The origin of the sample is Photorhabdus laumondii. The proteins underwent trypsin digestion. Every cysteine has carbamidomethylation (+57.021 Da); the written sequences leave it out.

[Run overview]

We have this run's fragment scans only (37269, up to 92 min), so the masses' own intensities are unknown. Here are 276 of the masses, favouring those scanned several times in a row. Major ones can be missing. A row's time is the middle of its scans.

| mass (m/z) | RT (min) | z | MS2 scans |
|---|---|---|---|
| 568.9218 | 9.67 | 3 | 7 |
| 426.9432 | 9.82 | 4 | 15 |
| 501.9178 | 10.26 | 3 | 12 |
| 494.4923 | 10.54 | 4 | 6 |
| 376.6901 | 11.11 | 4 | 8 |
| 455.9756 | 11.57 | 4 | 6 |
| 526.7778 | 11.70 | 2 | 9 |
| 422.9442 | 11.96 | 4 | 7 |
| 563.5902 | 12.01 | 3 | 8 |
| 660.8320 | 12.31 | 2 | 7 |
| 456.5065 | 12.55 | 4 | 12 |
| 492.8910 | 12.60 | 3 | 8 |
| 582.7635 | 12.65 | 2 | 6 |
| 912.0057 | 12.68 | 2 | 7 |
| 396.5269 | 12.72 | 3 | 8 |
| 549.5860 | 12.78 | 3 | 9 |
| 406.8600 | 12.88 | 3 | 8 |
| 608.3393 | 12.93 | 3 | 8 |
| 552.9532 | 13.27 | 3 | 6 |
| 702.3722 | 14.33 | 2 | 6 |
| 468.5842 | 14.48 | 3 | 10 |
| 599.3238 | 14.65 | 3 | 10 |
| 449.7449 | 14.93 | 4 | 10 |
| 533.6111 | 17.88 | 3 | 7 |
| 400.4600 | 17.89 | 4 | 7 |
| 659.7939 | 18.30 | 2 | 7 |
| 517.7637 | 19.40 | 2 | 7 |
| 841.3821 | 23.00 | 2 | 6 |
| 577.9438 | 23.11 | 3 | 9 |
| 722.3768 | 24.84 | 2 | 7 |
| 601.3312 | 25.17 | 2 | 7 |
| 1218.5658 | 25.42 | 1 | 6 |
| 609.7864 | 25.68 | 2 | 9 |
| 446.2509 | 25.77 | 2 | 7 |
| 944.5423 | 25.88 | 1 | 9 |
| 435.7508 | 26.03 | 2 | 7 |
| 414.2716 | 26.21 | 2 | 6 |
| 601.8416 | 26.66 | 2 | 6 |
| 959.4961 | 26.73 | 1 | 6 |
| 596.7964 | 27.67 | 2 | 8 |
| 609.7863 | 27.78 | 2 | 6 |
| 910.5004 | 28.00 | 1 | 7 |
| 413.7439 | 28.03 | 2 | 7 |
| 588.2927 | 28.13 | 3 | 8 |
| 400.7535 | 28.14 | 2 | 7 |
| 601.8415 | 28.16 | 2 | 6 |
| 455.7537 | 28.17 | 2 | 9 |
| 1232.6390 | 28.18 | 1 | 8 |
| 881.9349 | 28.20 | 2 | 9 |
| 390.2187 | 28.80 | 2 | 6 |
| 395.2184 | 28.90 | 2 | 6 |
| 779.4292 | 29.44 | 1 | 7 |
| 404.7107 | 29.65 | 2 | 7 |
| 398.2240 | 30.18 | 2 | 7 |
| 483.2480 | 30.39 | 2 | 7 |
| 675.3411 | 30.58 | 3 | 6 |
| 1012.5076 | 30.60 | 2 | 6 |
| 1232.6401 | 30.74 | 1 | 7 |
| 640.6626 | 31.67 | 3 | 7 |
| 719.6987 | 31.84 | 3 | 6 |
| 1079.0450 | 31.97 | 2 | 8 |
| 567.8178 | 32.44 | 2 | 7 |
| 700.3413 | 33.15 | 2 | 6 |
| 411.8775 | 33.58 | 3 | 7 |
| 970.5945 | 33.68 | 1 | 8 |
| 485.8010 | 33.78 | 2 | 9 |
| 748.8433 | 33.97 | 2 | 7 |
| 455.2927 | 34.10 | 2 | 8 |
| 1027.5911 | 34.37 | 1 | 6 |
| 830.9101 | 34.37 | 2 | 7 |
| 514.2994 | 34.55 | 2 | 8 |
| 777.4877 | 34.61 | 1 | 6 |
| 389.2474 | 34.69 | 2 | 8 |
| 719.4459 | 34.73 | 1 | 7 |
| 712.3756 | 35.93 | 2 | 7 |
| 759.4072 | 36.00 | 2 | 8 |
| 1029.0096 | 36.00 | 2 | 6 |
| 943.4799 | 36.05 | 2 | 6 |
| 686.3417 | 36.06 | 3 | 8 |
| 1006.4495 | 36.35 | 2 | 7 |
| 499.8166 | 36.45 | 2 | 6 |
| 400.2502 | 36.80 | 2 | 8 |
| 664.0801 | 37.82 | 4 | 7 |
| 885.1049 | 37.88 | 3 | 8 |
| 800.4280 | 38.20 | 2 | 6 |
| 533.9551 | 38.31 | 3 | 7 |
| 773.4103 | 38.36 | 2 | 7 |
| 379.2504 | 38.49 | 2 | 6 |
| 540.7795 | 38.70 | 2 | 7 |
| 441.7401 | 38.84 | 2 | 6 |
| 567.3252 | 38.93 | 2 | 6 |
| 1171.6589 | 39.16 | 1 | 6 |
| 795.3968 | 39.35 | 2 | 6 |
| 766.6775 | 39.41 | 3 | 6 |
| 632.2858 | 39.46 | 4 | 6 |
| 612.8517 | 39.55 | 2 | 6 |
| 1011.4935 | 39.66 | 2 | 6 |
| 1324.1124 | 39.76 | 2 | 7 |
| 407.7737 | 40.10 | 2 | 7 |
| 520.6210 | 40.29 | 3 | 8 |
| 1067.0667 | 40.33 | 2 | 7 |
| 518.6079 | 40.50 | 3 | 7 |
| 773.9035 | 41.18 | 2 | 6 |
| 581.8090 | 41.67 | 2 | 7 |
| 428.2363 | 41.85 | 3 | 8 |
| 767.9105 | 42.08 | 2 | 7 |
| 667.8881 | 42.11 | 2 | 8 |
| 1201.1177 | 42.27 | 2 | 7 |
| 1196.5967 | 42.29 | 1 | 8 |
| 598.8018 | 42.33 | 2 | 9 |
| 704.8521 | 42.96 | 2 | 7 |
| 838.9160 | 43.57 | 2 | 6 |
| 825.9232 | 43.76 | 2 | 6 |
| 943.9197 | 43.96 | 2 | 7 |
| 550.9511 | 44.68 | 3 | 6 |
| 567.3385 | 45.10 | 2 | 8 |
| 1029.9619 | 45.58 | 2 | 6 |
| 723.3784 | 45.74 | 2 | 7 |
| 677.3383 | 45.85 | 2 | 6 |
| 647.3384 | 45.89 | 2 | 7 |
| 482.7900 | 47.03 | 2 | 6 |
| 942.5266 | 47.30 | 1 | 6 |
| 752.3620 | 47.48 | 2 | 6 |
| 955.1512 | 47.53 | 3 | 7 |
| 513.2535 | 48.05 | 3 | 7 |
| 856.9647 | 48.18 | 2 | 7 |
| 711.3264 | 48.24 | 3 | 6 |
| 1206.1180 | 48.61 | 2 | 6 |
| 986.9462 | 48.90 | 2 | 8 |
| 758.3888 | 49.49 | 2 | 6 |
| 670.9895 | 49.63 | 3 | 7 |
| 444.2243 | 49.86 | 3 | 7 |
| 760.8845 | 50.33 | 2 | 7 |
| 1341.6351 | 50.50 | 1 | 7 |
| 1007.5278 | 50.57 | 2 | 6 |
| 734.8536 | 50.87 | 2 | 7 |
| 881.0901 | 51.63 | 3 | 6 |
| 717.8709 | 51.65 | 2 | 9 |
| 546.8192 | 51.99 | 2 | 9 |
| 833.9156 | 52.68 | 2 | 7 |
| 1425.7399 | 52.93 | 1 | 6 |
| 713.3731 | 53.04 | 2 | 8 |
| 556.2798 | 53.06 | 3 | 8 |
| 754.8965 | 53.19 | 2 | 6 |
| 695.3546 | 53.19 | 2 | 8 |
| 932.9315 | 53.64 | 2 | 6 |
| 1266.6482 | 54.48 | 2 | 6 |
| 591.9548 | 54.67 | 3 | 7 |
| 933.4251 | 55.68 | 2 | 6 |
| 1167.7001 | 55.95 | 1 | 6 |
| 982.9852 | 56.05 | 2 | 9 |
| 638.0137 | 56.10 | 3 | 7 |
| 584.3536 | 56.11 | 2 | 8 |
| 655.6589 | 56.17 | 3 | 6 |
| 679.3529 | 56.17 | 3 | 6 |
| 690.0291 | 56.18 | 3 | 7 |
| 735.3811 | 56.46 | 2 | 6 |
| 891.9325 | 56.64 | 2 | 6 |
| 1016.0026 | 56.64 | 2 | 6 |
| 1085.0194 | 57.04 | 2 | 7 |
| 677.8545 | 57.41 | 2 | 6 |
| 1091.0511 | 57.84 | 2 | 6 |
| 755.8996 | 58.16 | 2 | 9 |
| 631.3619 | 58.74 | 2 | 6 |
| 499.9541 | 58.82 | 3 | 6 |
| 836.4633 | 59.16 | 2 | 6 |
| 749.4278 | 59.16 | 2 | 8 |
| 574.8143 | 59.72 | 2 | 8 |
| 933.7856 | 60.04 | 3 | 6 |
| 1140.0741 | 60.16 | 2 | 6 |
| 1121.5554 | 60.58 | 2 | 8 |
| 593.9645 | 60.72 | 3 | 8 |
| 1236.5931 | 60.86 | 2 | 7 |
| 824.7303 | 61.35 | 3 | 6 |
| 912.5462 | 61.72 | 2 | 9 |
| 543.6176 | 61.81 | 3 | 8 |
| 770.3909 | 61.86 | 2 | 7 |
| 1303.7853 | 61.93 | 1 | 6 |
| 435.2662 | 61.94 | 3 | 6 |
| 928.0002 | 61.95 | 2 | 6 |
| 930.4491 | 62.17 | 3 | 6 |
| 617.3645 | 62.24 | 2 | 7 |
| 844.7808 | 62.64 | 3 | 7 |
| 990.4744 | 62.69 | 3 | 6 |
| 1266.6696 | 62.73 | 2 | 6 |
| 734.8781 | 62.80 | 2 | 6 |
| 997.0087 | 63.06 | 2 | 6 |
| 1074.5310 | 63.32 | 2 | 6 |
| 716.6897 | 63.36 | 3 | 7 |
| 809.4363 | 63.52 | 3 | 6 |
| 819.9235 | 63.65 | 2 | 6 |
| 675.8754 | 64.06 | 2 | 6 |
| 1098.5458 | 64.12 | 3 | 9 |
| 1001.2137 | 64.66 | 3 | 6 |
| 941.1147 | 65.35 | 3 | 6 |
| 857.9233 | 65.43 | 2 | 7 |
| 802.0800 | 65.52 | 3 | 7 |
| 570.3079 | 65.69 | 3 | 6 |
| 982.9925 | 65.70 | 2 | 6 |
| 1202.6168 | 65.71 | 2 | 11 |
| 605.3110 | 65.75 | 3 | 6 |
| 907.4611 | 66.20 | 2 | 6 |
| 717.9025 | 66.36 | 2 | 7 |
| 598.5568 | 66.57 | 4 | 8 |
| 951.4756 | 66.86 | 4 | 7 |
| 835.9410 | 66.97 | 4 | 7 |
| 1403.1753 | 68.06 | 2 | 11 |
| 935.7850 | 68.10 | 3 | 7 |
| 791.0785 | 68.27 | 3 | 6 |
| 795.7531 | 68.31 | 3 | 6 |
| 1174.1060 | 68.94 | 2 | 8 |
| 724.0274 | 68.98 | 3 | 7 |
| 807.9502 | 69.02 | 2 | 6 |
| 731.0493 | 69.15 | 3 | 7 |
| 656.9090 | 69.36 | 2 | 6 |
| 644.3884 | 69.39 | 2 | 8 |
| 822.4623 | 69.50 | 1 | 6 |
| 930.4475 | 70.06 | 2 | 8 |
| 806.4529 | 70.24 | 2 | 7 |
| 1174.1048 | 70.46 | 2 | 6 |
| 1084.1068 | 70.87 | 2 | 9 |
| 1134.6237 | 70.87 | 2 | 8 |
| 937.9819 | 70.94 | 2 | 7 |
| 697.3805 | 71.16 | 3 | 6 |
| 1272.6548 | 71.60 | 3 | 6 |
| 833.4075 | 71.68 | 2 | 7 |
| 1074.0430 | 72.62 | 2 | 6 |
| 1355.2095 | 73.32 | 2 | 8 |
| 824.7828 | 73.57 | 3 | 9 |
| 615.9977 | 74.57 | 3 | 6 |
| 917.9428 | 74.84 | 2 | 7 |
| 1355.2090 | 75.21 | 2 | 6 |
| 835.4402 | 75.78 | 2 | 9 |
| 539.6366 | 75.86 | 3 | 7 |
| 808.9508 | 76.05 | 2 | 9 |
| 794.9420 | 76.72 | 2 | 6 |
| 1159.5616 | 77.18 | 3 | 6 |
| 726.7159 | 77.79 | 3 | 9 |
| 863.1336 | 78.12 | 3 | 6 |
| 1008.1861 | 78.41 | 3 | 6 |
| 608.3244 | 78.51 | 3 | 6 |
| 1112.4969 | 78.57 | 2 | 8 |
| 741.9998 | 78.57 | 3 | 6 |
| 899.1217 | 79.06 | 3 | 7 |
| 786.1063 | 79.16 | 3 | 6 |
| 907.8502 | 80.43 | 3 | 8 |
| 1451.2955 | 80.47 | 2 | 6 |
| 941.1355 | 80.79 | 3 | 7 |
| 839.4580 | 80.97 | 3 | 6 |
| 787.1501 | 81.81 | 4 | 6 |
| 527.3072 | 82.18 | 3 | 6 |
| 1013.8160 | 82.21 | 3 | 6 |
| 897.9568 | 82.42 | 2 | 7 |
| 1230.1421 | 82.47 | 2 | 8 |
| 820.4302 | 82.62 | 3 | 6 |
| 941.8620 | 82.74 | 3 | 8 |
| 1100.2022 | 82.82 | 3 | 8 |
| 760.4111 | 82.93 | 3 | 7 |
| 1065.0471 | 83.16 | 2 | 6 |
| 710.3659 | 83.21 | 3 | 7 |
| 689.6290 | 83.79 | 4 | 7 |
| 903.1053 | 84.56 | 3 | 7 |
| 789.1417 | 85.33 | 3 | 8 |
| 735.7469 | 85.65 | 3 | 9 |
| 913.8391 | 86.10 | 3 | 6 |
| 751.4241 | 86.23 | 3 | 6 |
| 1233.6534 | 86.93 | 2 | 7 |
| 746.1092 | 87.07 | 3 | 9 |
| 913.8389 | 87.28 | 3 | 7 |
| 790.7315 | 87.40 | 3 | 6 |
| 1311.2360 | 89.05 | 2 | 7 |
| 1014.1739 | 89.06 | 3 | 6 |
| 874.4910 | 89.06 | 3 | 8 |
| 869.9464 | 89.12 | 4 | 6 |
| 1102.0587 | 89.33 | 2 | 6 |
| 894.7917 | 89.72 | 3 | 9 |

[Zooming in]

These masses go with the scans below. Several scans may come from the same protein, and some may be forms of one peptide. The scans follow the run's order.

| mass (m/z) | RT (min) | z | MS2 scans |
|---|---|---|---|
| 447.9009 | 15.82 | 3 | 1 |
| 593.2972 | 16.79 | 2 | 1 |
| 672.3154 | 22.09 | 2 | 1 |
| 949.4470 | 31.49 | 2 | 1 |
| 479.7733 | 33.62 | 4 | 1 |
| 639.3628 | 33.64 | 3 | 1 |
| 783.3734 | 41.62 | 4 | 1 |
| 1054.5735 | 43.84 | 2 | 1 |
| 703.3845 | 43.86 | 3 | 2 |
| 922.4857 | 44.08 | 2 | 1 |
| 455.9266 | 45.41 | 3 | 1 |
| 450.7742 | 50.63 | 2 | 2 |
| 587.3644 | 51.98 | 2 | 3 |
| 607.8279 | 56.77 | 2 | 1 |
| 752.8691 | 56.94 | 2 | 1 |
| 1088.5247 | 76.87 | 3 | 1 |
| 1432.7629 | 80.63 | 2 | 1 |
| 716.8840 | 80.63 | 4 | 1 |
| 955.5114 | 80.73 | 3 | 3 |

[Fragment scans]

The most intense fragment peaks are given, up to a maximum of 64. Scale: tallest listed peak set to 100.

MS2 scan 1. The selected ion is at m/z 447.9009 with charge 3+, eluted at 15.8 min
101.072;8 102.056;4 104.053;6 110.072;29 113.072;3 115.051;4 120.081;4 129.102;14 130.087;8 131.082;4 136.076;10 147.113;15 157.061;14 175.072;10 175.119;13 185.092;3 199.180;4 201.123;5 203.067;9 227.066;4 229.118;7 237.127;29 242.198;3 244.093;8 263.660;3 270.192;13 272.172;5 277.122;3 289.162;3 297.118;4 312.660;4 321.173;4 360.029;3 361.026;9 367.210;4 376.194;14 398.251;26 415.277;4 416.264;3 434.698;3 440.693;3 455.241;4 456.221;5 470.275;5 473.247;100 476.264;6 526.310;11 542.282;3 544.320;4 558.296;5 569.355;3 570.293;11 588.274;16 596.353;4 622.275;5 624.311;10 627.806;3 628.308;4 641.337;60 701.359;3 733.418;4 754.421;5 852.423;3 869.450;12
Putative IDs: {"RIQQDLDPSNR": "99%"}
Source protein: Biosynthetic arginine decarboxylase (speA, Q7N121)
Interpreted peaks: 175.12 (y1); 289.16 (y2); 376.19 (y3); 473.25 (y4); 237.13 (y4++); 588.27 (y5); 701.36 (y6); 270.19 (b2); 398.25 (b3); 526.31 (b4); 263.66 (b4++); 641.34 (b5); 321.17 (b5++); 754.42 (b6); 869.45 (b7); 455.24 (y4-H2O); 456.22 (y4-NH3); 624.31 (b5-NH3); 312.66 (b5-NH3++); 852.42 (b7-NH3); 242.20 (a2); 185.09 (internal PS); 201.12 (internal DL-CO); 229.12 (internal DL); 244.09 (internal QD); 101.07 (Q immonium)

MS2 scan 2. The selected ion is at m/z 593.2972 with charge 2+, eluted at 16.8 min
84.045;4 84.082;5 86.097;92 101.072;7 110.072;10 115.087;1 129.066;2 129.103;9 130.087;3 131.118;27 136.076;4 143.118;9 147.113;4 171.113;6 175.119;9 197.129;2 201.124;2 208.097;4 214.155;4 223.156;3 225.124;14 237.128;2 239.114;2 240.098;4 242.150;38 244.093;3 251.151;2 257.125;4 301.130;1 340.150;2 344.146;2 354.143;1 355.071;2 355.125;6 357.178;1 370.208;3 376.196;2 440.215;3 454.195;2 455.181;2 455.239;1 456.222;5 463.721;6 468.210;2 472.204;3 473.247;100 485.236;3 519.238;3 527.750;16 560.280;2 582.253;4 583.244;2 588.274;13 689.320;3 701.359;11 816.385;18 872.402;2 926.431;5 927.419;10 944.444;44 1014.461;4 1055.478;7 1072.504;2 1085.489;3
Against scan 1, this peptide measures about 156.10 Da lighter. Recurring here: that scan's y1, y3, y4, y5 and y6. Shifted by that mass: that scan's b3 to 242.15 (b2 here), b4 to 370.21 (b3 here), b5 to 485.24 (b4 here).
Putative IDs: {"IQQDLDPSNR": "99%"}
Source protein: Biosynthetic arginine decarboxylase (speA, Q7N121)
Interpreted peaks: 175.12 (y1); 376.20 (y3); 473.25 (y4); 588.27 (y5); 701.36 (y6); 816.39 (y7); 944.44 (y8); 1072.50 (y9); 242.15 (b2); 370.21 (b3); 485.24 (b4); 455.24 (y4-H2O); 456.22 (y4-NH3); 926.43 (y8-H2O); 927.42 (y8-NH3); 463.72 (y8-H2O++); 1055.48 (y9-NH3); 527.75 (y9-H2O++); 225.12 (b2-NH3); 468.21 (b4-NH3); 214.16 (a2); 244.09 (internal QD); 257.13 (internal QQ); 344.15 (internal DLD); 357.18 (internal QDL); 472.20 (internal QDLD); 84.05 (Q-NH3 immonium); 86.10 (L/I immonium); 101.07 (Q immonium)

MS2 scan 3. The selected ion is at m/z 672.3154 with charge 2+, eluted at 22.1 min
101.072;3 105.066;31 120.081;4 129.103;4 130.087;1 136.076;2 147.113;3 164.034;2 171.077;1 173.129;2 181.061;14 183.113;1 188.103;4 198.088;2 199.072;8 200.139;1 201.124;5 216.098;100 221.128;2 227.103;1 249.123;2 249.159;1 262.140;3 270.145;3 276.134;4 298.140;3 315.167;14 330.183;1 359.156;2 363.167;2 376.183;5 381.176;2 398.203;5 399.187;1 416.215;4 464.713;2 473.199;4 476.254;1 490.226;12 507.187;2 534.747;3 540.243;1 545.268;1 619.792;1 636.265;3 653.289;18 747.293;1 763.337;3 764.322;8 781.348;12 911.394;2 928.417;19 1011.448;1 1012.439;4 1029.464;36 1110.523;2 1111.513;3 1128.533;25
Putative IDs: {"SQVTFQYNNDK": "99%"}
Source protein: S-adenosylmethionine synthase (metK, Q7N119)
Interpreted peaks: 147.11 (y1); 262.14 (y2); 376.18 (y3); 490.23 (y4); 653.29 (y5); 781.35 (y6); 928.42 (y7); 464.71 (y7++); 1029.46 (y8); 1128.53 (y9); 216.10 (b2); 315.17 (b3); 416.22 (b4); 129.10 (y1-H2O); 130.09 (y1-NH3); 359.16 (y3-NH3); 473.20 (y4-NH3); 636.27 (y5-NH3); 763.34 (y6-H2O); 764.32 (y6-NH3); 911.39 (y7-NH3); 1011.45 (y8-H2O); 1012.44 (y8-NH3); 1110.52 (y9-H2O); 1111.51 (y9-NH3); 619.79 (y10-H2O++); 198.09 (b2-H2O); 199.07 (b2-NH3); 298.14 (b3-NH3); 398.20 (b4-H2O); 399.19 (b4-NH3); 545.27 (b5-H2O); 188.10 (a2); 173.13 (internal VT-CO); 183.11 (internal VT-H2O); 201.12 (internal VT); 221.13 (internal TF-CO); 249.12 (internal TF); 276.13 (internal FQ); 476.25 (internal QVTF); 507.19 (internal YNND); 540.24 (internal TFQY); 101.07 (Q immonium); 120.08 (F immonium); 136.08 (Y immonium)

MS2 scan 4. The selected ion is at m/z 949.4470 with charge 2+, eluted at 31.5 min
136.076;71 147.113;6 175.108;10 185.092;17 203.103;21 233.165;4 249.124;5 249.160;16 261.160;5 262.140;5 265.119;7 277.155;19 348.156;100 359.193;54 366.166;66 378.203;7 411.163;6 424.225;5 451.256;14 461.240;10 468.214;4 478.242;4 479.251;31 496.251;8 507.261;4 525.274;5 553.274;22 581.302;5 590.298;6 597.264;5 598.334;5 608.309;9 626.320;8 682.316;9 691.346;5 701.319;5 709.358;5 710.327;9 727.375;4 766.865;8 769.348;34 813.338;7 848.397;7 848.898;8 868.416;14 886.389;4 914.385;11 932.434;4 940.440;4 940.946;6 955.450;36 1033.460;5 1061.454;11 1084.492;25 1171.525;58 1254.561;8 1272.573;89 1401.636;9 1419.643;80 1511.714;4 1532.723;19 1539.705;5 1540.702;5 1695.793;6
Putative IDs: {"TTYLFTSESVSEGHPDK": "99%"}
Source protein: S-adenosylmethionine synthase (metK, Q7N119)
Interpreted peaks: 147.11 (y1); 262.14 (y2); 359.19 (y3); 496.25 (y4); 553.27 (y5); 682.32 (y6); 769.35 (y7); 868.42 (y8); 955.45 (y9); 1084.49 (y10); 1171.53 (y11); 1272.57 (y12); 1419.64 (y13); 710.33 (y13++); 1532.72 (y14); 766.87 (y14++); 1695.79 (y15); 848.40 (y15++); 203.10 (b2); 366.17 (b3); 479.25 (b4); 626.32 (b5); 1539.71 (b14); 478.24 (y4-H2O); 1254.56 (y12-H2O); 1401.64 (y13-H2O); 701.32 (y13-H2O++); 185.09 (b2-H2O); 348.16 (b3-H2O); 461.24 (b4-H2O); 608.31 (b5-H2O); 709.36 (b6-H2O); 175.11 (a2); 451.26 (a4); 1511.71 (a14); 940.44 (precursor-H2O++); 233.17 (internal LF-CO); 249.12 (internal FT); 249.16 (internal YL-CO); 261.16 (internal LF); 265.12 (internal TY); 277.16 (internal YL); 378.20 (internal TYL); 411.16 (internal SEGH); 424.23 (internal YLF); 525.27 (internal TYLF); 136.08 (Y immonium); 848.90 (y15++ 13C); 940.95 (precursor-H2O++ 13C); 1540.70 (b14 13C)

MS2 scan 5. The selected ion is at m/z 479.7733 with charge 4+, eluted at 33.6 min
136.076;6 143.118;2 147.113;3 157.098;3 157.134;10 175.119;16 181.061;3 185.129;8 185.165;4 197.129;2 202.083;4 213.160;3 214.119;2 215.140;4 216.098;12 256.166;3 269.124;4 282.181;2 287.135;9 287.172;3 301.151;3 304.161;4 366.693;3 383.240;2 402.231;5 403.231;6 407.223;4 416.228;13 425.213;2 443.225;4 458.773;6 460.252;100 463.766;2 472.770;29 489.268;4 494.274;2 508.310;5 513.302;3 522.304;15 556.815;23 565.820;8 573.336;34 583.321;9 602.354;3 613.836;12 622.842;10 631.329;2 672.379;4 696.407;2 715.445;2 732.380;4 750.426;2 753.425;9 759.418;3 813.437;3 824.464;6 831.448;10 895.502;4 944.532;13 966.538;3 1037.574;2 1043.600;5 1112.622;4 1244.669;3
Putative IDs: {"ALTAHHTVLVSNVIGVER": "99%"}
Source protein: Biosynthetic arginine decarboxylase (speA, Q7N121)
Interpreted peaks: 175.12 (y1); 304.16 (y2); 403.23 (y3); 460.25 (y4); 573.34 (y5); 287.17 (y5++); 185.13 (b2); 494.27 (b5); 631.33 (b6); 732.38 (b7); 366.69 (b7++); 831.45 (b8); 416.23 (b8++); 944.53 (b9); 472.77 (b9++); 1043.60 (b10); 522.30 (b10++); 565.82 (b11++); 1244.67 (b12); 622.84 (b12++); 287.14 (y2-NH3); 443.23 (y4-NH3); 813.44 (b8-H2O); 407.22 (b8-H2O++); 463.77 (b9-H2O++); 513.30 (b10-H2O++); 1112.62 (b11-H2O); 556.82 (b11-H2O++); 613.84 (b12-H2O++); 157.13 (a2); 157.10 (internal GV); 185.17 (internal VL-CO); 197.13 (internal LT-H2O); 202.08 (internal SN); 213.16 (internal VL); 214.12 (internal NV); 215.14 (internal LT); 301.15 (internal VSN)

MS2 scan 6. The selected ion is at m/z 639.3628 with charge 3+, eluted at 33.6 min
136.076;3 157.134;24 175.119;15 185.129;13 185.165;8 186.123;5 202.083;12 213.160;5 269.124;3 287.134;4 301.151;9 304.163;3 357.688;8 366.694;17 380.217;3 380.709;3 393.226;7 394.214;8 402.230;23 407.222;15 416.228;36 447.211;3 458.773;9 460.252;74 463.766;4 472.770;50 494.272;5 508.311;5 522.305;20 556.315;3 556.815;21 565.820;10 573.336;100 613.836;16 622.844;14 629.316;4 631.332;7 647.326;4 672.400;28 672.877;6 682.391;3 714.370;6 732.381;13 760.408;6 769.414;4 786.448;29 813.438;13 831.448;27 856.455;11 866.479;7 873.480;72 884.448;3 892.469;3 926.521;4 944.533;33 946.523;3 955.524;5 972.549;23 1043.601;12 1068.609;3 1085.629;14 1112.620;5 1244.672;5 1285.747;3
Same neutral mass as scan 5, in a different charge state and at about the same time. The peaks in common include scan 5's b10++, b11++, b12, b12++, y1, y2, y4 and y5.
Putative IDs: {"ALTAHHTVLVSNVIGVER": "99%"}
Source protein: Biosynthetic arginine decarboxylase (speA, Q7N121)
Interpreted peaks: 175.12 (y1); 304.16 (y2); 460.25 (y4); 573.34 (y5); 672.40 (y6); 786.45 (y7); 873.48 (y8); 972.55 (y9); 1085.63 (y10); 1285.75 (y12); 866.48 (y16++); 185.13 (b2); 494.27 (b5); 631.33 (b6); 732.38 (b7); 366.69 (b7++); 831.45 (b8); 416.23 (b8++); 944.53 (b9); 472.77 (b9++); 1043.60 (b10); 522.31 (b10++); 565.82 (b11++); 1244.67 (b12); 622.84 (b12++); 287.13 (y2-NH3); 556.32 (y5-NH3); 856.46 (y8-NH3); 955.52 (y9-NH3); 1068.61 (y10-NH3); 714.37 (b7-H2O); 357.69 (b7-H2O++); 813.44 (b8-H2O); 407.22 (b8-H2O++); 926.52 (b9-H2O); 463.77 (b9-H2O++); 1112.62 (b11-H2O); 556.82 (b11-H2O++); 613.84 (b12-H2O++); 157.13 (a2); 185.17 (internal VL-CO); 202.08 (internal SN); 213.16 (internal VL); 301.15 (internal VSN); 447.21 (internal TAHH)

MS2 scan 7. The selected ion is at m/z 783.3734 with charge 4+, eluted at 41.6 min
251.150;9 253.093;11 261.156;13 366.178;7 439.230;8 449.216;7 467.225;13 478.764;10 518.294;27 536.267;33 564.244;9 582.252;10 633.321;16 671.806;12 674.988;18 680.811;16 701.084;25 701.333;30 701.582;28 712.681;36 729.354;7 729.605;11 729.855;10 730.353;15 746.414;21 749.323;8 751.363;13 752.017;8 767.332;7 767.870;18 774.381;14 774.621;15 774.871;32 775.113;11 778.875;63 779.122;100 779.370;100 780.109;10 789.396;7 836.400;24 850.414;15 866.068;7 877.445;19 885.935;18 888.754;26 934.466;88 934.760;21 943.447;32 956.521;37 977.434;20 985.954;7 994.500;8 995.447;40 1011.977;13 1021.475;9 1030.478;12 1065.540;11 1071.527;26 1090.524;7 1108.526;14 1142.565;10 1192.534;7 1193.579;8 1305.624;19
Putative IDs: {"ESLHDGQLDLHDVHTQYAHGMLDLTER": "99%"}
Source protein: Biosynthetic arginine decarboxylase (speA, Q7N121)
Interpreted peaks: 518.29 (y4); 633.32 (y5); 877.45 (y7); 439.23 (y7++); 934.47 (y8); 1071.53 (y9); 536.27 (y9++); 1142.57 (y10); 1305.62 (y11); 767.87 (y13++); 836.40 (y14++); 885.94 (y15++); 943.45 (y16++); 1011.98 (y17++); 674.99 (y17+++); 712.68 (y18+++); 850.41 (y22+++); 888.75 (y23+++); 701.08 (y24++++); 729.35 (y25++++); 467.23 (b4); 582.25 (b5); 767.33 (b7); 995.45 (b9); 1108.53 (b10); 680.81 (b12++); 1030.48 (b18++); 752.02 (b20+++); 449.22 (b4-H2O); 564.24 (b5-H2O); 749.32 (b7-H2O); 977.43 (b9-H2O); 1090.52 (b10-H2O); 671.81 (b12-H2O++); 985.95 (b17-H2O++); 1021.48 (b18-H2O++); 778.88 (precursor-H2O++++); 779.12 (precursor-NH3++++); 251.15 (internal LH); 253.09 (internal HD); 366.18 (internal LHD); 701.33 (y24++++ 13C); 701.58 (y24++++ 13C2); 729.61 (y25++++ 13C); 729.86 (y25++++ 13C2); 779.37 (precursor-NH3++++ 13C)

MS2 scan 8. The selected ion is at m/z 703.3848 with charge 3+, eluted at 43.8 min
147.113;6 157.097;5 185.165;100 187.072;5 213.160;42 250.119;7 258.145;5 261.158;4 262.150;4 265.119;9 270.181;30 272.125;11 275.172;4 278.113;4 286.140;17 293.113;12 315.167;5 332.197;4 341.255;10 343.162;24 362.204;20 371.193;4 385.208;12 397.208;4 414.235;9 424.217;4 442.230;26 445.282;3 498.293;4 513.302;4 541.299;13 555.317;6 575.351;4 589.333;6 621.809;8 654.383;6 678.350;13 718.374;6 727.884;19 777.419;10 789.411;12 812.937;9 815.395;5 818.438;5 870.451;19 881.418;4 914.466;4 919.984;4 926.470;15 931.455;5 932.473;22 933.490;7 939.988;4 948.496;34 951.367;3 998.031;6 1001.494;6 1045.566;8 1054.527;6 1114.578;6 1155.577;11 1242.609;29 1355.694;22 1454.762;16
Putative IDs: {"IVGVDAVVLSTQHAENISQK": "99%"}
Source protein: S-adenosylmethionine synthase (metK, Q7N119)
Interpreted peaks: 147.11 (y1); 275.17 (y2); 362.20 (y3); 589.33 (y5); 718.37 (y6); 789.41 (y7); 926.47 (y8); 1054.53 (y9); 1155.58 (y10); 1242.61 (y11); 621.81 (y11++); 1355.69 (y12); 678.35 (y12++); 1454.76 (y13); 727.88 (y13++); 777.42 (y14++); 812.94 (y15++); 870.45 (y16++); 919.98 (y17++); 948.50 (y18++); 998.03 (y19++); 213.16 (b2); 270.18 (b3); 555.32 (b6); 654.38 (b7); 258.15 (y2-NH3); 939.99 (y18-NH3++); 185.17 (a2); 157.10 (internal VG); 187.07 (internal DA); 272.13 (internal GVD); 286.14 (internal VDA); 315.17 (internal NIS); 343.16 (internal GVDA); 371.19 (internal VGVD); 385.21 (internal VDAV)

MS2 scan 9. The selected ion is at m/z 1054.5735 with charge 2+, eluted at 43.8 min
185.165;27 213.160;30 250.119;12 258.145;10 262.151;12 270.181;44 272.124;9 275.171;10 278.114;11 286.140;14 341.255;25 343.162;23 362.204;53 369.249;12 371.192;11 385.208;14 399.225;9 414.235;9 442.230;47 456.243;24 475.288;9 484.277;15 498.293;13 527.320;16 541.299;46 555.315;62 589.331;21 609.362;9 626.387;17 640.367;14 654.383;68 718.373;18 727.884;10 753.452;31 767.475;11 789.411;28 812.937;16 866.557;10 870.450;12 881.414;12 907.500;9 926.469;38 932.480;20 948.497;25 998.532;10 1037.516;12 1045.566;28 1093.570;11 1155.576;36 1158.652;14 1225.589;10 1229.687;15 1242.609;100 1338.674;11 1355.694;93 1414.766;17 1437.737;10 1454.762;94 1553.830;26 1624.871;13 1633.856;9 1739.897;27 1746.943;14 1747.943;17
Same neutral mass as scan 8, at another charge and at about the same time. The peaks in common include that scan's y10, y11, y12, y13, y13++, y15++, y16++ and y18++.
Putative IDs: {"IVGVDAVVLSTQHAENISQK": "99%"}
Source protein: S-adenosylmethionine synthase (metK, Q7N119)
Interpreted peaks: 275.17 (y2); 362.20 (y3); 475.29 (y4); 589.33 (y5); 718.37 (y6); 789.41 (y7); 926.47 (y8); 1155.58 (y10); 1242.61 (y11); 1355.69 (y12); 1454.76 (y13); 727.88 (y13++); 1553.83 (y14); 1624.87 (y15); 812.94 (y15++); 1739.90 (y16); 870.45 (y16++); 948.50 (y18++); 213.16 (b2); 270.18 (b3); 369.25 (b4); 484.28 (b5); 555.32 (b6); 654.38 (b7); 753.45 (b8); 1633.86 (b16); 1746.94 (b17); 258.15 (y2-NH3); 1225.59 (y11-NH3); 1338.67 (y12-NH3); 1437.74 (y13-NH3); 185.17 (a2); 341.26 (a4); 527.32 (a6); 626.39 (a7); 1045.57 (precursor-H2O++); 272.12 (internal GVD); 286.14 (internal VDA); 343.16 (internal GVDA); 371.19 (internal VGVD); 385.21 (internal VDAV); 1747.94 (b17 13C)
Likely co-fragmented peptide: NYSSGGEGGAALINDQSLISR, 2+, precursor 1055.02. Ions: 262.15 (y2); 278.11 (b2); 932.48 (y8); 1158.65 (y10); 1229.69 (y11); 1414.77 (y14)

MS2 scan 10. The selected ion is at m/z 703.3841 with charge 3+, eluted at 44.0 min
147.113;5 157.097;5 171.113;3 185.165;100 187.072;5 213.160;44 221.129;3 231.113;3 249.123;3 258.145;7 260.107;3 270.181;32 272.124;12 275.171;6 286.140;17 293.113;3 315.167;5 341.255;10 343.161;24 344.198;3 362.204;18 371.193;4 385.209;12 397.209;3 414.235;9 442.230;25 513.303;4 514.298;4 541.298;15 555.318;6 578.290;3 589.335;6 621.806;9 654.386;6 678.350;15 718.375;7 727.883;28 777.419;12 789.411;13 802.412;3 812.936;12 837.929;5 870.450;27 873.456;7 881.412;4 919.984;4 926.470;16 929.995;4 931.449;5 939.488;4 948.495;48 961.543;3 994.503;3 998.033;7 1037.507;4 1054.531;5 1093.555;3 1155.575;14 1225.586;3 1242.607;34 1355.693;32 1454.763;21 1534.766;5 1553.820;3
Same neutral mass as scan 9, in a different charge state and at about the same time. The peaks in common include that scan's y11, y12, y13, y13++, y14, y15++, y16++ and y18++.
Putative IDs: {"IVGVDAVVLSTQHAENISQK": "99%"}
Source protein: S-adenosylmethionine synthase (metK, Q7N119)
Interpreted peaks: 147.11 (y1); 275.17 (y2); 362.20 (y3); 589.34 (y5); 718.38 (y6); 789.41 (y7); 926.47 (y8); 1054.53 (y9); 1155.58 (y10); 578.29 (y10++); 1242.61 (y11); 621.81 (y11++); 1355.69 (y12); 678.35 (y12++); 1454.76 (y13); 727.88 (y13++); 1553.82 (y14); 777.42 (y14++); 812.94 (y15++); 870.45 (y16++); 919.98 (y17++); 948.50 (y18++); 998.03 (y19++); 213.16 (b2); 270.18 (b3); 555.32 (b6); 654.39 (b7); 258.15 (y2-NH3); 344.20 (y3-H2O); 1037.51 (y9-NH3); 1225.59 (y11-NH3); 939.49 (y18-H2O++); 185.17 (a2); 157.10 (internal VG); 171.11 (internal AV); 187.07 (internal DA); 272.12 (internal GVD); 286.14 (internal VDA); 315.17 (internal NIS); 343.16 (internal GVDA); 371.19 (internal VGVD); 385.21 (internal VDAV)

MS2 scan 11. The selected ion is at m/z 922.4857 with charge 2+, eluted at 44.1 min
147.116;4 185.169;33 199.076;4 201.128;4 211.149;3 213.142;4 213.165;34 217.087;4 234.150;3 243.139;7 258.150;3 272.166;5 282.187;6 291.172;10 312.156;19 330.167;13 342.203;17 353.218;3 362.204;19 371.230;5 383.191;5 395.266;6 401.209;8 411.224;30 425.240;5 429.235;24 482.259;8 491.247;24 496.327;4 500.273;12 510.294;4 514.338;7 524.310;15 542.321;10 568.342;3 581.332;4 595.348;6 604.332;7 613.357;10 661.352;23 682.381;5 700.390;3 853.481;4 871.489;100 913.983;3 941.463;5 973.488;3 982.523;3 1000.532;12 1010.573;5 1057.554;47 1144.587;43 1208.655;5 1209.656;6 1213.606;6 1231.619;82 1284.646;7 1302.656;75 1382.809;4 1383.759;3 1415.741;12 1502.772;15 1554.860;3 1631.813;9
Putative IDs: {"VIESLASSGEPLGLEAGSK": "99%"}
Source protein: Biosynthetic arginine decarboxylase (speA, Q7N121)
Interpreted peaks: 362.20 (y4); 491.25 (y5); 604.33 (y6); 661.35 (y7); 871.49 (y9); 1000.53 (y10); 1057.55 (y11); 1144.59 (y12); 1231.62 (y13); 1302.66 (y14); 1415.74 (y15); 1502.77 (y16); 1631.81 (y17); 342.20 (b3); 429.24 (b4); 542.32 (b5); 613.36 (b6); 700.39 (b7); 973.49 (b10); 853.48 (y9-H2O); 982.52 (y10-H2O); 1213.61 (y13-H2O); 1284.65 (y14-H2O); 411.22 (b4-H2O); 524.31 (b5-H2O); 595.35 (b6-H2O); 682.38 (b7-H2O); 199.08 (internal ES-H2O); 201.13 (internal SL); 217.09 (internal ES); 312.16 (internal IES-H2O); 330.17 (internal IES); 401.21 (internal ESLA); 510.29 (internal PLGLE); 581.33 (internal PLGLEA)

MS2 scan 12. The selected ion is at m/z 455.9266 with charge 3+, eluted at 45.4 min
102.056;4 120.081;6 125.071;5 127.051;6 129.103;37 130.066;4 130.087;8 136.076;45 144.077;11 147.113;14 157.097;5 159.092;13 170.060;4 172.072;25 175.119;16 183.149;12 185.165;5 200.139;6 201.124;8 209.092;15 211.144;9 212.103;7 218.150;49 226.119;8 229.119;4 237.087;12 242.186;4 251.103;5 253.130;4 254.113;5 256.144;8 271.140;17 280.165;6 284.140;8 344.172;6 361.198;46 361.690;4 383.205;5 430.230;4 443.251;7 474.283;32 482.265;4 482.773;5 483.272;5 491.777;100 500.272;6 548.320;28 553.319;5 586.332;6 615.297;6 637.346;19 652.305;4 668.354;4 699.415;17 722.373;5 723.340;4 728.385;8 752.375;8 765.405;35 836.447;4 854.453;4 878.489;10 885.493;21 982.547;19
Putative IDs: {"NGVLPWLRPDAK": "99%"}
Source protein: S-adenosylmethionine synthase (metK, Q7N119)
Interpreted peaks: 147.11 (y1); 218.15 (y2); 430.23 (y4); 586.33 (y5); 699.42 (y6); 885.49 (y7); 443.25 (y7++); 982.55 (y8); 491.78 (y8++); 548.32 (y9++); 172.07 (b2); 271.14 (b3); 129.10 (y1-H2O); 130.09 (y1-NH3); 200.14 (y2-H2O); 201.12 (y2-NH3); 482.77 (y8-H2O++); 253.13 (b3-H2O); 254.11 (b3-NH3); 144.08 (a2); 157.10 (internal GV); 183.15 (internal LP-CO); 211.14 (internal LP); 256.14 (internal PW-CO); 284.14 (internal PW); 482.27 (internal LRPD); 553.32 (internal PWLR); 765.41 (internal PWLRPD); 159.09 (W immonium); 483.27 (y8-H2O++ 13C)

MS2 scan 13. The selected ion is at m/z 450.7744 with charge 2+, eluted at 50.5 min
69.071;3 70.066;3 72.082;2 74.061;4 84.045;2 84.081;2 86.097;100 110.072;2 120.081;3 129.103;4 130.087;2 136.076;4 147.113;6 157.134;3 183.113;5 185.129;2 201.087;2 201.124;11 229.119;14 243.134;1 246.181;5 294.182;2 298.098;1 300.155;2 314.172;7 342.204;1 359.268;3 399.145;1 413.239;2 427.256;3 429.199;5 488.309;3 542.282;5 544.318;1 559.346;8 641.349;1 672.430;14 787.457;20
Putative IDs: {"IDLAELVK": "99%"}
Source protein: Biosynthetic arginine decarboxylase (speA, Q7N121)
Interpreted peaks: 147.11 (y1); 246.18 (y2); 359.27 (y3); 488.31 (y4); 559.35 (y5); 672.43 (y6); 787.46 (y7); 229.12 (b2); 342.20 (b3); 413.24 (b4); 542.28 (b5); 129.10 (y1-H2O); 130.09 (y1-NH3); 201.12 (a2); 157.13 (internal LA-CO); 185.13 (internal LA); 201.09 (internal AE); 243.13 (internal EL); 300.16 (internal DLA); 314.17 (internal LAE); 427.26 (internal LAEL); 429.20 (internal DLAE); 72.08 (V immonium); 84.05 (E-H2O immonium); 84.08 (K-NH3 immonium); 86.10 (L/I immonium)

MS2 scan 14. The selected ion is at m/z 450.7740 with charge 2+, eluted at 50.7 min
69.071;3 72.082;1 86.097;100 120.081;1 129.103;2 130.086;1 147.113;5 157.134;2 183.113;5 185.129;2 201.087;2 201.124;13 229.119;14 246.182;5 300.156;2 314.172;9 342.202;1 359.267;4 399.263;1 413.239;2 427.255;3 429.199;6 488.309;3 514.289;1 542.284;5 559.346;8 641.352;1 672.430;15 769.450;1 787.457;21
The same precursor as scan 13 and at about the same time. Recurring here: scan 13's b5, y1, y2, y3, y4, y5, y6 and y7.
Putative IDs: {"IDLAELVK": "99%"}
Source protein: Biosynthetic arginine decarboxylase (speA, Q7N121)
Interpreted peaks: 147.11 (y1); 246.18 (y2); 359.27 (y3); 488.31 (y4); 559.35 (y5); 672.43 (y6); 787.46 (y7); 229.12 (b2); 342.20 (b3); 413.24 (b4); 542.28 (b5); 129.10 (y1-H2O); 130.09 (y1-NH3); 769.45 (y7-H2O); 201.12 (a2); 514.29 (a5); 157.13 (internal LA-CO); 185.13 (internal LA); 201.09 (internal AE); 300.16 (internal DLA); 314.17 (internal LAE); 427.26 (internal LAEL); 429.20 (internal DLAE); 72.08 (V immonium); 86.10 (L/I immonium)

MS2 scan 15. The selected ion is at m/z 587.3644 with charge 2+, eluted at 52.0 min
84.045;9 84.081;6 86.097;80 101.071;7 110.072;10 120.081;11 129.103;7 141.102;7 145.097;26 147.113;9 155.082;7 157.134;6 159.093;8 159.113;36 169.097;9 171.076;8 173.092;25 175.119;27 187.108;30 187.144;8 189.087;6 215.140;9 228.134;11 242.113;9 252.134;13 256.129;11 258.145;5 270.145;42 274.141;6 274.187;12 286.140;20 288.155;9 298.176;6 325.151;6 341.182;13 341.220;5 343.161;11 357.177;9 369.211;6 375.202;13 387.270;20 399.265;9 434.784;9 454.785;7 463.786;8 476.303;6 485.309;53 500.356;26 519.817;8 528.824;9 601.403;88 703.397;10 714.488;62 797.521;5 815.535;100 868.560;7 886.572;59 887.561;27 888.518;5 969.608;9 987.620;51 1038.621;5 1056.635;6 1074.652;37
Putative IDs: {"VSTATLTLLVR": "99%"}
Source protein: S-adenosylmethionine synthase (metK, Q7N119)
Interpreted peaks: 175.12 (y1); 274.19 (y2); 387.27 (y3); 500.36 (y4); 601.40 (y5); 714.49 (y6); 815.54 (y7); 886.57 (y8); 987.62 (y9); 1074.65 (y10); 187.11 (b2); 288.16 (b3); 797.52 (y7-H2O); 399.27 (y7-H2O++); 868.56 (y8-H2O); 434.78 (y8-H2O++); 969.61 (y9-H2O); 485.31 (y9-H2O++); 1056.64 (y10-H2O); 528.82 (y10-H2O++); 169.10 (b2-H2O); 270.15 (b3-H2O); 341.18 (b4-H2O); 159.11 (a2); 145.10 (internal TA-CO); 155.08 (internal TA-H2O); 171.08 (internal ST-H2O); 173.09 (internal TA); 187.14 (internal TL-CO); 189.09 (internal ST); 215.14 (internal TL); 256.13 (internal TAT-H2O); 274.14 (internal TAT); 86.10 (L/I immonium); 887.56 (y8 13C)

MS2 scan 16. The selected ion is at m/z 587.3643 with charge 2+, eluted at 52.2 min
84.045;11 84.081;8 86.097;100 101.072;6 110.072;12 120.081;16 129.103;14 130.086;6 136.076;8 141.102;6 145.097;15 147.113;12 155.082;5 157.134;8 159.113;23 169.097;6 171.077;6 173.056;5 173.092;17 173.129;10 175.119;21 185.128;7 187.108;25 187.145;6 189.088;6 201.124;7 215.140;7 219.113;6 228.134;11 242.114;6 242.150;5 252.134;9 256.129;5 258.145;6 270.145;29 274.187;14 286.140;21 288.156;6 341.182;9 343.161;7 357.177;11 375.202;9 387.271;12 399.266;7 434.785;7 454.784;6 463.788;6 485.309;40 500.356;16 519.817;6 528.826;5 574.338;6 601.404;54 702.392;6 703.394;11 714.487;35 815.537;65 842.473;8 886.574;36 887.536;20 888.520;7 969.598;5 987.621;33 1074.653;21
The same precursor as scan 15 and at about the same time. Recurring here: that scan's y3, y4, y5, y6, y7, y8, y9 and y10.
Putative IDs: {"VSTATLTLLVR": "99%"}
Source protein: S-adenosylmethionine synthase (metK, Q7N119)
Interpreted peaks: 175.12 (y1); 274.19 (y2); 387.27 (y3); 500.36 (y4); 601.40 (y5); 714.49 (y6); 815.54 (y7); 886.57 (y8); 987.62 (y9); 1074.65 (y10); 187.11 (b2); 288.16 (b3); 399.27 (y7-H2O++); 434.79 (y8-H2O++); 485.31 (y9-H2O++); 528.83 (y10-H2O++); 169.10 (b2-H2O); 270.15 (b3-H2O); 341.18 (b4-H2O); 159.11 (a2); 145.10 (internal TA-CO); 155.08 (internal TA-H2O); 171.08 (internal ST-H2O); 173.09 (internal TA); 187.15 (internal TL-CO); 189.09 (internal ST); 215.14 (internal TL); 86.10 (L/I immonium)

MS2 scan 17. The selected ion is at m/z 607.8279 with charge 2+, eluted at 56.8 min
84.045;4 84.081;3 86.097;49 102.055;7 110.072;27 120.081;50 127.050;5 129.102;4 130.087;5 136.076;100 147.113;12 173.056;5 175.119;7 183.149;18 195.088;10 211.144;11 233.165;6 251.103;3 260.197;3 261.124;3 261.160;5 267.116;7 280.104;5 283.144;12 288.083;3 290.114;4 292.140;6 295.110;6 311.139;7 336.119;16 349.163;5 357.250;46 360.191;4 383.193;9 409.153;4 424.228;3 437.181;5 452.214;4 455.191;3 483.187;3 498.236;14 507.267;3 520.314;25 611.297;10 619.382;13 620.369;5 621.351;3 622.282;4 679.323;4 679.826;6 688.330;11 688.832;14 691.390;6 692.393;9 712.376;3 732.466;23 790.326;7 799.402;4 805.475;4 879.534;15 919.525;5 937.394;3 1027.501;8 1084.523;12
Putative IDs: {"GDYFLVYPIK": "99%"}
Source protein: Biosynthetic arginine decarboxylase (speA, Q7N121)
Interpreted peaks: 147.11 (y1); 260.20 (y2); 357.25 (y3); 520.31 (y4); 619.38 (y5); 732.47 (y6); 879.53 (y7); 173.06 (b2); 336.12 (b3); 483.19 (b4); 129.10 (y1-H2O); 130.09 (y1-NH3); 455.19 (a4); 183.15 (internal PI-CO); 211.14 (internal PI); 233.17 (internal FL-CO); 261.12 (internal YP); 261.16 (internal FL); 283.14 (internal YF-CO); 311.14 (internal YF); 360.19 (internal VYP); 424.23 (internal YFL); 84.08 (K-NH3 immonium); 86.10 (L/I immonium); 120.08 (F immonium); 136.08 (Y immonium)

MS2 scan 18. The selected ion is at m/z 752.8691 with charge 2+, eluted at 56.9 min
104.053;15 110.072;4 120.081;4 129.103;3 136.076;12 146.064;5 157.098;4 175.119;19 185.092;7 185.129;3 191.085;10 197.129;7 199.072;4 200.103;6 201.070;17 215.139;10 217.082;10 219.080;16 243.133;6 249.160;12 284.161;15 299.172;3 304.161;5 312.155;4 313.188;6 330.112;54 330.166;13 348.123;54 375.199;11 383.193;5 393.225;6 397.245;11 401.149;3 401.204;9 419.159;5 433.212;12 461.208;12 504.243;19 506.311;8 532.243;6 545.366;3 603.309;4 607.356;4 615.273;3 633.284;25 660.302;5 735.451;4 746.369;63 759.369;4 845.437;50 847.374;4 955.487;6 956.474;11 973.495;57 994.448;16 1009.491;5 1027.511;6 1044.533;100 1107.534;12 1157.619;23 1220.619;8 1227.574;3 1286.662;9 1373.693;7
Putative IDs: {"MSEIAQVLEEAER": "99%"}
Source protein: Biosynthetic arginine decarboxylase (speA, Q7N121)
Interpreted peaks: 175.12 (y1); 304.16 (y2); 375.20 (y3); 504.24 (y4); 633.28 (y5); 746.37 (y6); 845.44 (y7); 973.50 (y8); 1044.53 (y9); 1157.62 (y10); 1286.66 (y11); 1373.69 (y12); 219.08 (b2); 348.12 (b3); 461.21 (b4); 532.24 (b5); 660.30 (b6); 759.37 (b7); 615.27 (y5-H2O); 955.49 (y8-H2O); 956.47 (y8-NH3); 1027.51 (y9-NH3); 201.07 (b2-H2O); 330.11 (b3-H2O); 191.09 (a2); 433.21 (a4); 185.13 (internal IA); 199.07 (internal SE-H2O); 200.10 (internal AQ); 215.14 (internal EI-CO); 217.08 (internal SE); 243.13 (internal EI); 299.17 (internal AQV); 312.16 (internal SEI-H2O); 313.19 (internal IAQ); 330.17 (internal SEI); 401.20 (internal SEIA); 104.05 (M immonium)
Likely co-fragmented peptide: SPVLIFEDADIER, 2+, precursor 752.39. Ions: 185.09 (b2); 284.16 (b3); 397.25 (b4); 603.31 (y5); 847.37 (y7); 994.45 (y8); 1107.53 (y9); 1220.62 (y10)

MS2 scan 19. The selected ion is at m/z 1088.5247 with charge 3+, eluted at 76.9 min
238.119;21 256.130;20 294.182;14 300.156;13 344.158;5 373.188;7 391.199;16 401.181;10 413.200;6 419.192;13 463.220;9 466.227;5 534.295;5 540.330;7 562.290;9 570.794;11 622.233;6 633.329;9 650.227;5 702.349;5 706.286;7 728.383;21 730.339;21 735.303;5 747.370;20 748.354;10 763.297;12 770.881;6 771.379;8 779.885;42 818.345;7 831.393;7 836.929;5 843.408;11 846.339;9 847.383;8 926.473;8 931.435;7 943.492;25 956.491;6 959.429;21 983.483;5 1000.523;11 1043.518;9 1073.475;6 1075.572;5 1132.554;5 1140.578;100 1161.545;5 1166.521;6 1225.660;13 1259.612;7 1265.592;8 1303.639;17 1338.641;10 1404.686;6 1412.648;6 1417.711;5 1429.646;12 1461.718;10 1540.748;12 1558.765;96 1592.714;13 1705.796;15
Putative IDs: unidentified

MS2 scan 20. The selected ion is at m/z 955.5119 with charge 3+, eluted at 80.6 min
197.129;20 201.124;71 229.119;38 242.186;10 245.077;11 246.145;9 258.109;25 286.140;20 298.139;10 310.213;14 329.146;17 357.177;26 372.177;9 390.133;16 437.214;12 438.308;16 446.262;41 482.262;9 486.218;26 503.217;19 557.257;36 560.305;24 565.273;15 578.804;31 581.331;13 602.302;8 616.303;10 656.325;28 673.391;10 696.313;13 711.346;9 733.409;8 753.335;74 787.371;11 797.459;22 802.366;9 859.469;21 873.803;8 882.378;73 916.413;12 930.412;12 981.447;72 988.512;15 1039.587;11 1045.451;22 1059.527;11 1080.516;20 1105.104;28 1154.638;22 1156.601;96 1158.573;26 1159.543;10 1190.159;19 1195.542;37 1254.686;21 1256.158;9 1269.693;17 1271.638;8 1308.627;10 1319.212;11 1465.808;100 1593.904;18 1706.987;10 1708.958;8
Putative IDs: {"DLQEAVMEEIIKPVLPAEWLNPTTK": "99%"}
Source protein: S-adenosylmethionine synthase (metK, Q7N119)
Interpreted peaks: 446.26 (y4); 560.31 (y5); 673.39 (y6); 859.47 (y7); 988.51 (y8); 1156.60 (y10); 578.80 (y10++); 1269.69 (y11); 1465.81 (y13); 733.41 (y13++); 1593.90 (y14); 797.46 (y14++); 1706.99 (y15); 1039.59 (y18++); 1105.10 (y19++); 1154.64 (y20++); 1190.16 (y21++); 1254.69 (y22++); 229.12 (b2); 357.18 (b3); 486.22 (b4); 557.26 (b5); 656.33 (b6); 787.37 (b7); 916.41 (b8); 1045.45 (b9); 201.12 (a2); 197.13 (internal PV); 242.19 (internal IK); 258.11 (internal QE); 298.14 (internal PAE); 310.21 (internal PVL); 329.15 (internal QEA); 372.18 (internal EEI); 390.13 (internal MEE); 438.31 (internal IKPV); 503.22 (internal MEEI); 711.35 (internal PAEWLN)
Likely co-fragmented peptide: EGVITVEEGTGLEDELDVVEGMQFDR, 3+, precursor 956.12. Ions: 286.14 (b3); 437.21 (y3); 565.27 (y4); 696.31 (y5); 753.34 (y6); 882.38 (y7); 981.45 (y8); 1080.52 (y9); 1195.54 (y10); 1308.63 (y11)

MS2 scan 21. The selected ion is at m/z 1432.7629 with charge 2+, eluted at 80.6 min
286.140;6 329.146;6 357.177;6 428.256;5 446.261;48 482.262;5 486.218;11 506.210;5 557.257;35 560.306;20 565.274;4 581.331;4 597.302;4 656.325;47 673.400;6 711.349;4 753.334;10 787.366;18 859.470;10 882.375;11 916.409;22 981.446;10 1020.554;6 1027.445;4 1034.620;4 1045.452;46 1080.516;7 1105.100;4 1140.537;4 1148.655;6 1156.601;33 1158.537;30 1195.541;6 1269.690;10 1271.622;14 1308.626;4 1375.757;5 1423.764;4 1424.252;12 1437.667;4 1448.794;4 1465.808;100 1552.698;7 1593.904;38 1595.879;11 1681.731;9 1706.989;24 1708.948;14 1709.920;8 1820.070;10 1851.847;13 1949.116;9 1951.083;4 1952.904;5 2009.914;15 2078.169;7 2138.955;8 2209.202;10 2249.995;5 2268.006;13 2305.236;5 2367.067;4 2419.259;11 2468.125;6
Same neutral mass as scan 20, in a different charge state and at about the same time. Shared peaks include scan 20's y5, y7, y10, y11, y13, y14, y15 and y19++.
Putative IDs: {"DLQEAVMEEIIKPVLPAEWLNPTTK": "99%"}
Source protein: S-adenosylmethionine synthase (metK, Q7N119)
Interpreted peaks: 446.26 (y4); 560.31 (y5); 859.47 (y7); 1156.60 (y10); 1269.69 (y11); 1465.81 (y13); 1593.90 (y14); 1706.99 (y15); 1820.07 (y16); 1949.12 (y17); 2078.17 (y18); 2209.20 (y19); 1105.10 (y19++); 357.18 (b3); 486.22 (b4); 557.26 (b5); 656.33 (b6); 787.37 (b7); 916.41 (b8); 1045.45 (b9); 1158.54 (b10); 1271.62 (b11); 2305.24 (b20); 2419.26 (b21); 428.26 (y4-H2O); 1027.45 (b9-H2O); 1423.76 (precursor-H2O++); 1424.25 (precursor-NH3++); 329.15 (internal QEA); 597.30 (internal PAEWL); 711.35 (internal PAEWLN)
Likely co-fragmented peptide: EGVITVEEGTGLEDELDVVEGMQFDR, 2+, precursor 1433.67. Ions: 286.14 (b3); 565.27 (y4); 753.33 (y6); 882.38 (y7); 981.45 (y8); 1080.52 (y9); 1195.54 (y10); 1308.63 (y11); 1437.67 (y12); 1552.70 (y13); 1681.73 (y14); 1851.85 (y16); 1952.90 (y17); 2009.91 (y18); 2138.96 (y19); 2268.01 (y20); 2367.07 (y21); 2468.13 (y22)

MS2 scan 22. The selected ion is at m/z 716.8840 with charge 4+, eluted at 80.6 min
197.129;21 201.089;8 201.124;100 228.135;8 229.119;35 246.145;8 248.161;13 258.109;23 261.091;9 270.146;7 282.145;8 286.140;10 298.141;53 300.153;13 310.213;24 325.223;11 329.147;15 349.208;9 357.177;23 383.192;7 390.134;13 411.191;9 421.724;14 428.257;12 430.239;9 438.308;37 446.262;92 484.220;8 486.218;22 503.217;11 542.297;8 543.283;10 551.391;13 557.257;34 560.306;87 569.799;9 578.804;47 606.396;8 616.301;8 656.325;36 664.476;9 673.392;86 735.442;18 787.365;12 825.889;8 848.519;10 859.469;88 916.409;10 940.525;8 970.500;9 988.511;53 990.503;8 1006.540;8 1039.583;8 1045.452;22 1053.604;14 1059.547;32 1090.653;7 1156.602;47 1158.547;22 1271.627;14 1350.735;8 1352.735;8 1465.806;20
Same neutral mass as scan 21, in a different charge state and at about the same time. The peaks in common include that scan's b9, b10, b11, y4, y5, y7, y10 and y13.
Putative IDs: {"DLQEAVMEEIIKPVLPAEWLNPTTK": "99%"}
Source protein: S-adenosylmethionine synthase (metK, Q7N119)
Interpreted peaks: 248.16 (y2); 349.21 (y3); 446.26 (y4); 560.31 (y5); 673.39 (y6); 859.47 (y7); 430.24 (y7++); 988.51 (y8); 1059.55 (y9); 1156.60 (y10); 578.80 (y10++); 1465.81 (y13); 1039.58 (y18++); 229.12 (b2); 357.18 (b3); 486.22 (b4); 557.26 (b5); 656.33 (b6); 787.37 (b7); 916.41 (b8); 1045.45 (b9); 1158.55 (b10); 1271.63 (b11); 428.26 (y4-H2O); 542.30 (y5-H2O); 543.28 (y5-NH3); 421.72 (y7-NH3++); 970.50 (y8-H2O); 569.80 (y10-H2O++); 1350.74 (y12-H2O); 201.12 (a2); 197.13 (internal PV); 201.09 (internal EA); 228.14 (internal LN); 258.11 (internal QE); 261.09 (internal ME); 282.15 (internal EAV-H2O); 298.14 (internal PAE); 300.15 (internal EAV); 310.21 (internal PVL); 325.22 (internal KPV); 329.15 (internal QEA); 390.13 (internal MEE); 438.31 (internal IKPV); 484.22 (internal PAEW); 503.22 (internal MEEI)

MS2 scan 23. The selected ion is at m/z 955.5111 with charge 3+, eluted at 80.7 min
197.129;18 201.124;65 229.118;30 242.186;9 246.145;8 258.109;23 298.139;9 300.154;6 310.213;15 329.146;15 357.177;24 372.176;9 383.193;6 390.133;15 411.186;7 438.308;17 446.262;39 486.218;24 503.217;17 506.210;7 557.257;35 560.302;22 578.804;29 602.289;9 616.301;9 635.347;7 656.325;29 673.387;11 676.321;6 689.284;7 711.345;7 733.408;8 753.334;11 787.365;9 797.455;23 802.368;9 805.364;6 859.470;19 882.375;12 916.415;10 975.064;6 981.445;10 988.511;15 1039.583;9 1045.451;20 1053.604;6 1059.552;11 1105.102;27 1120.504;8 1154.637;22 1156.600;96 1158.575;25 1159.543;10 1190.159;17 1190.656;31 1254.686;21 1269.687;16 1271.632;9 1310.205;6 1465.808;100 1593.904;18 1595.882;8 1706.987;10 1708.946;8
The same neutral mass as scan 21, at another charge and at about the same time. Shared peaks include that scan's y5, y7, y10, y11, y13, y14, y15 and y19++.
Putative IDs: {"DLQEAVMEEIIKPVLPAEWLNPTTK": "99%"}
Source protein: S-adenosylmethionine synthase (metK, Q7N119)
Interpreted peaks: 446.26 (y4); 560.30 (y5); 673.39 (y6); 859.47 (y7); 988.51 (y8); 1059.55 (y9); 1156.60 (y10); 578.80 (y10++); 1269.69 (y11); 635.35 (y11++); 1465.81 (y13); 733.41 (y13++); 1593.90 (y14); 797.46 (y14++); 1706.99 (y15); 975.06 (y17++); 1039.58 (y18++); 1105.10 (y19++); 1154.64 (y20++); 1190.16 (y21++); 1254.69 (y22++); 229.12 (b2); 357.18 (b3); 486.22 (b4); 557.26 (b5); 656.33 (b6); 787.37 (b7); 916.42 (b8); 1045.45 (b9); 1271.63 (b11); 1310.21 (y23-NH3++); 201.12 (a2); 197.13 (internal PV); 242.19 (internal IK); 258.11 (internal QE); 298.14 (internal PAE); 300.15 (internal EAV); 310.21 (internal PVL); 329.15 (internal QEA); 372.18 (internal EEI); 390.13 (internal MEE); 438.31 (internal IKPV); 503.22 (internal MEEI); 711.35 (internal PAEWLN); 1190.66 (y21++ 13C)

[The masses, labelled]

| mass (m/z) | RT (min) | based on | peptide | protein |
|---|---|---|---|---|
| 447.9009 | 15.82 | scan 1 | RIQQDLDPSNR | speA |
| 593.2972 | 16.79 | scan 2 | IQQDLDPSNR | speA |
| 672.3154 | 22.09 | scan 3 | SQVTFQYNNDK | metK |
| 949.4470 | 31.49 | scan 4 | TTYLFTSESVSEGHPDK | metK |
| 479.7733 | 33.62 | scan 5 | ALTAHHTVLVSNVIGVER | speA |
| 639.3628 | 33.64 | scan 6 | ALTAHHTVLVSNVIGVER | speA |
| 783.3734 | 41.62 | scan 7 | ESLHDGQLDLHDVHTQYAHGMLDLTER | speA |
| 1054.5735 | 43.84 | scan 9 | IVGVDAVVLSTQHAENISQK | metK |
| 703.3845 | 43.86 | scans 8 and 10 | IVGVDAVVLSTQHAENISQK | metK |
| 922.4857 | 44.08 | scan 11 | VIESLASSGEPLGLEAGSK | speA |
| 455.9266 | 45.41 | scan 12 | NGVLPWLRPDAK | metK |
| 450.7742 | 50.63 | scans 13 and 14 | IDLAELVK | speA |
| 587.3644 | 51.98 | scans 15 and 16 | VSTATLTLLVR | metK |
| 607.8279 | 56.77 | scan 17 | GDYFLVYPIK | speA |
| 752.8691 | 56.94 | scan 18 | MSEIAQVLEEAER | speA |
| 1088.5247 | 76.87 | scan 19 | no label | - |
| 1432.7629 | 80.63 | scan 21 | DLQEAVMEEIIKPVLPAEWLNPTTK | metK |
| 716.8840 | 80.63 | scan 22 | DLQEAVMEEIIKPVLPAEWLNPTTK | metK |
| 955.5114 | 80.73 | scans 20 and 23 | DLQEAVMEEIIKPVLPAEWLNPTTK | metK |

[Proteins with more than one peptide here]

- Scans 1, 2, 5, 6, 7, 11, 13, 14, 17 and 18: 8 peptides of Biosynthetic arginine decarboxylase (speA, Q7N121). These scans cover residues 44-51, 94-103, 110-128, 176-188, 340-357, 395-421 and 434-444 of its 634 residues.
- Scans 3, 4, 8, 9, 10, 12, 15, 16, 20, 21, 22 and 23: 6 peptides of S-adenosylmethionine synthase (metK, Q7N119). These scans cover residues 2-18, 155-222 and 321-331 of its 390 residues.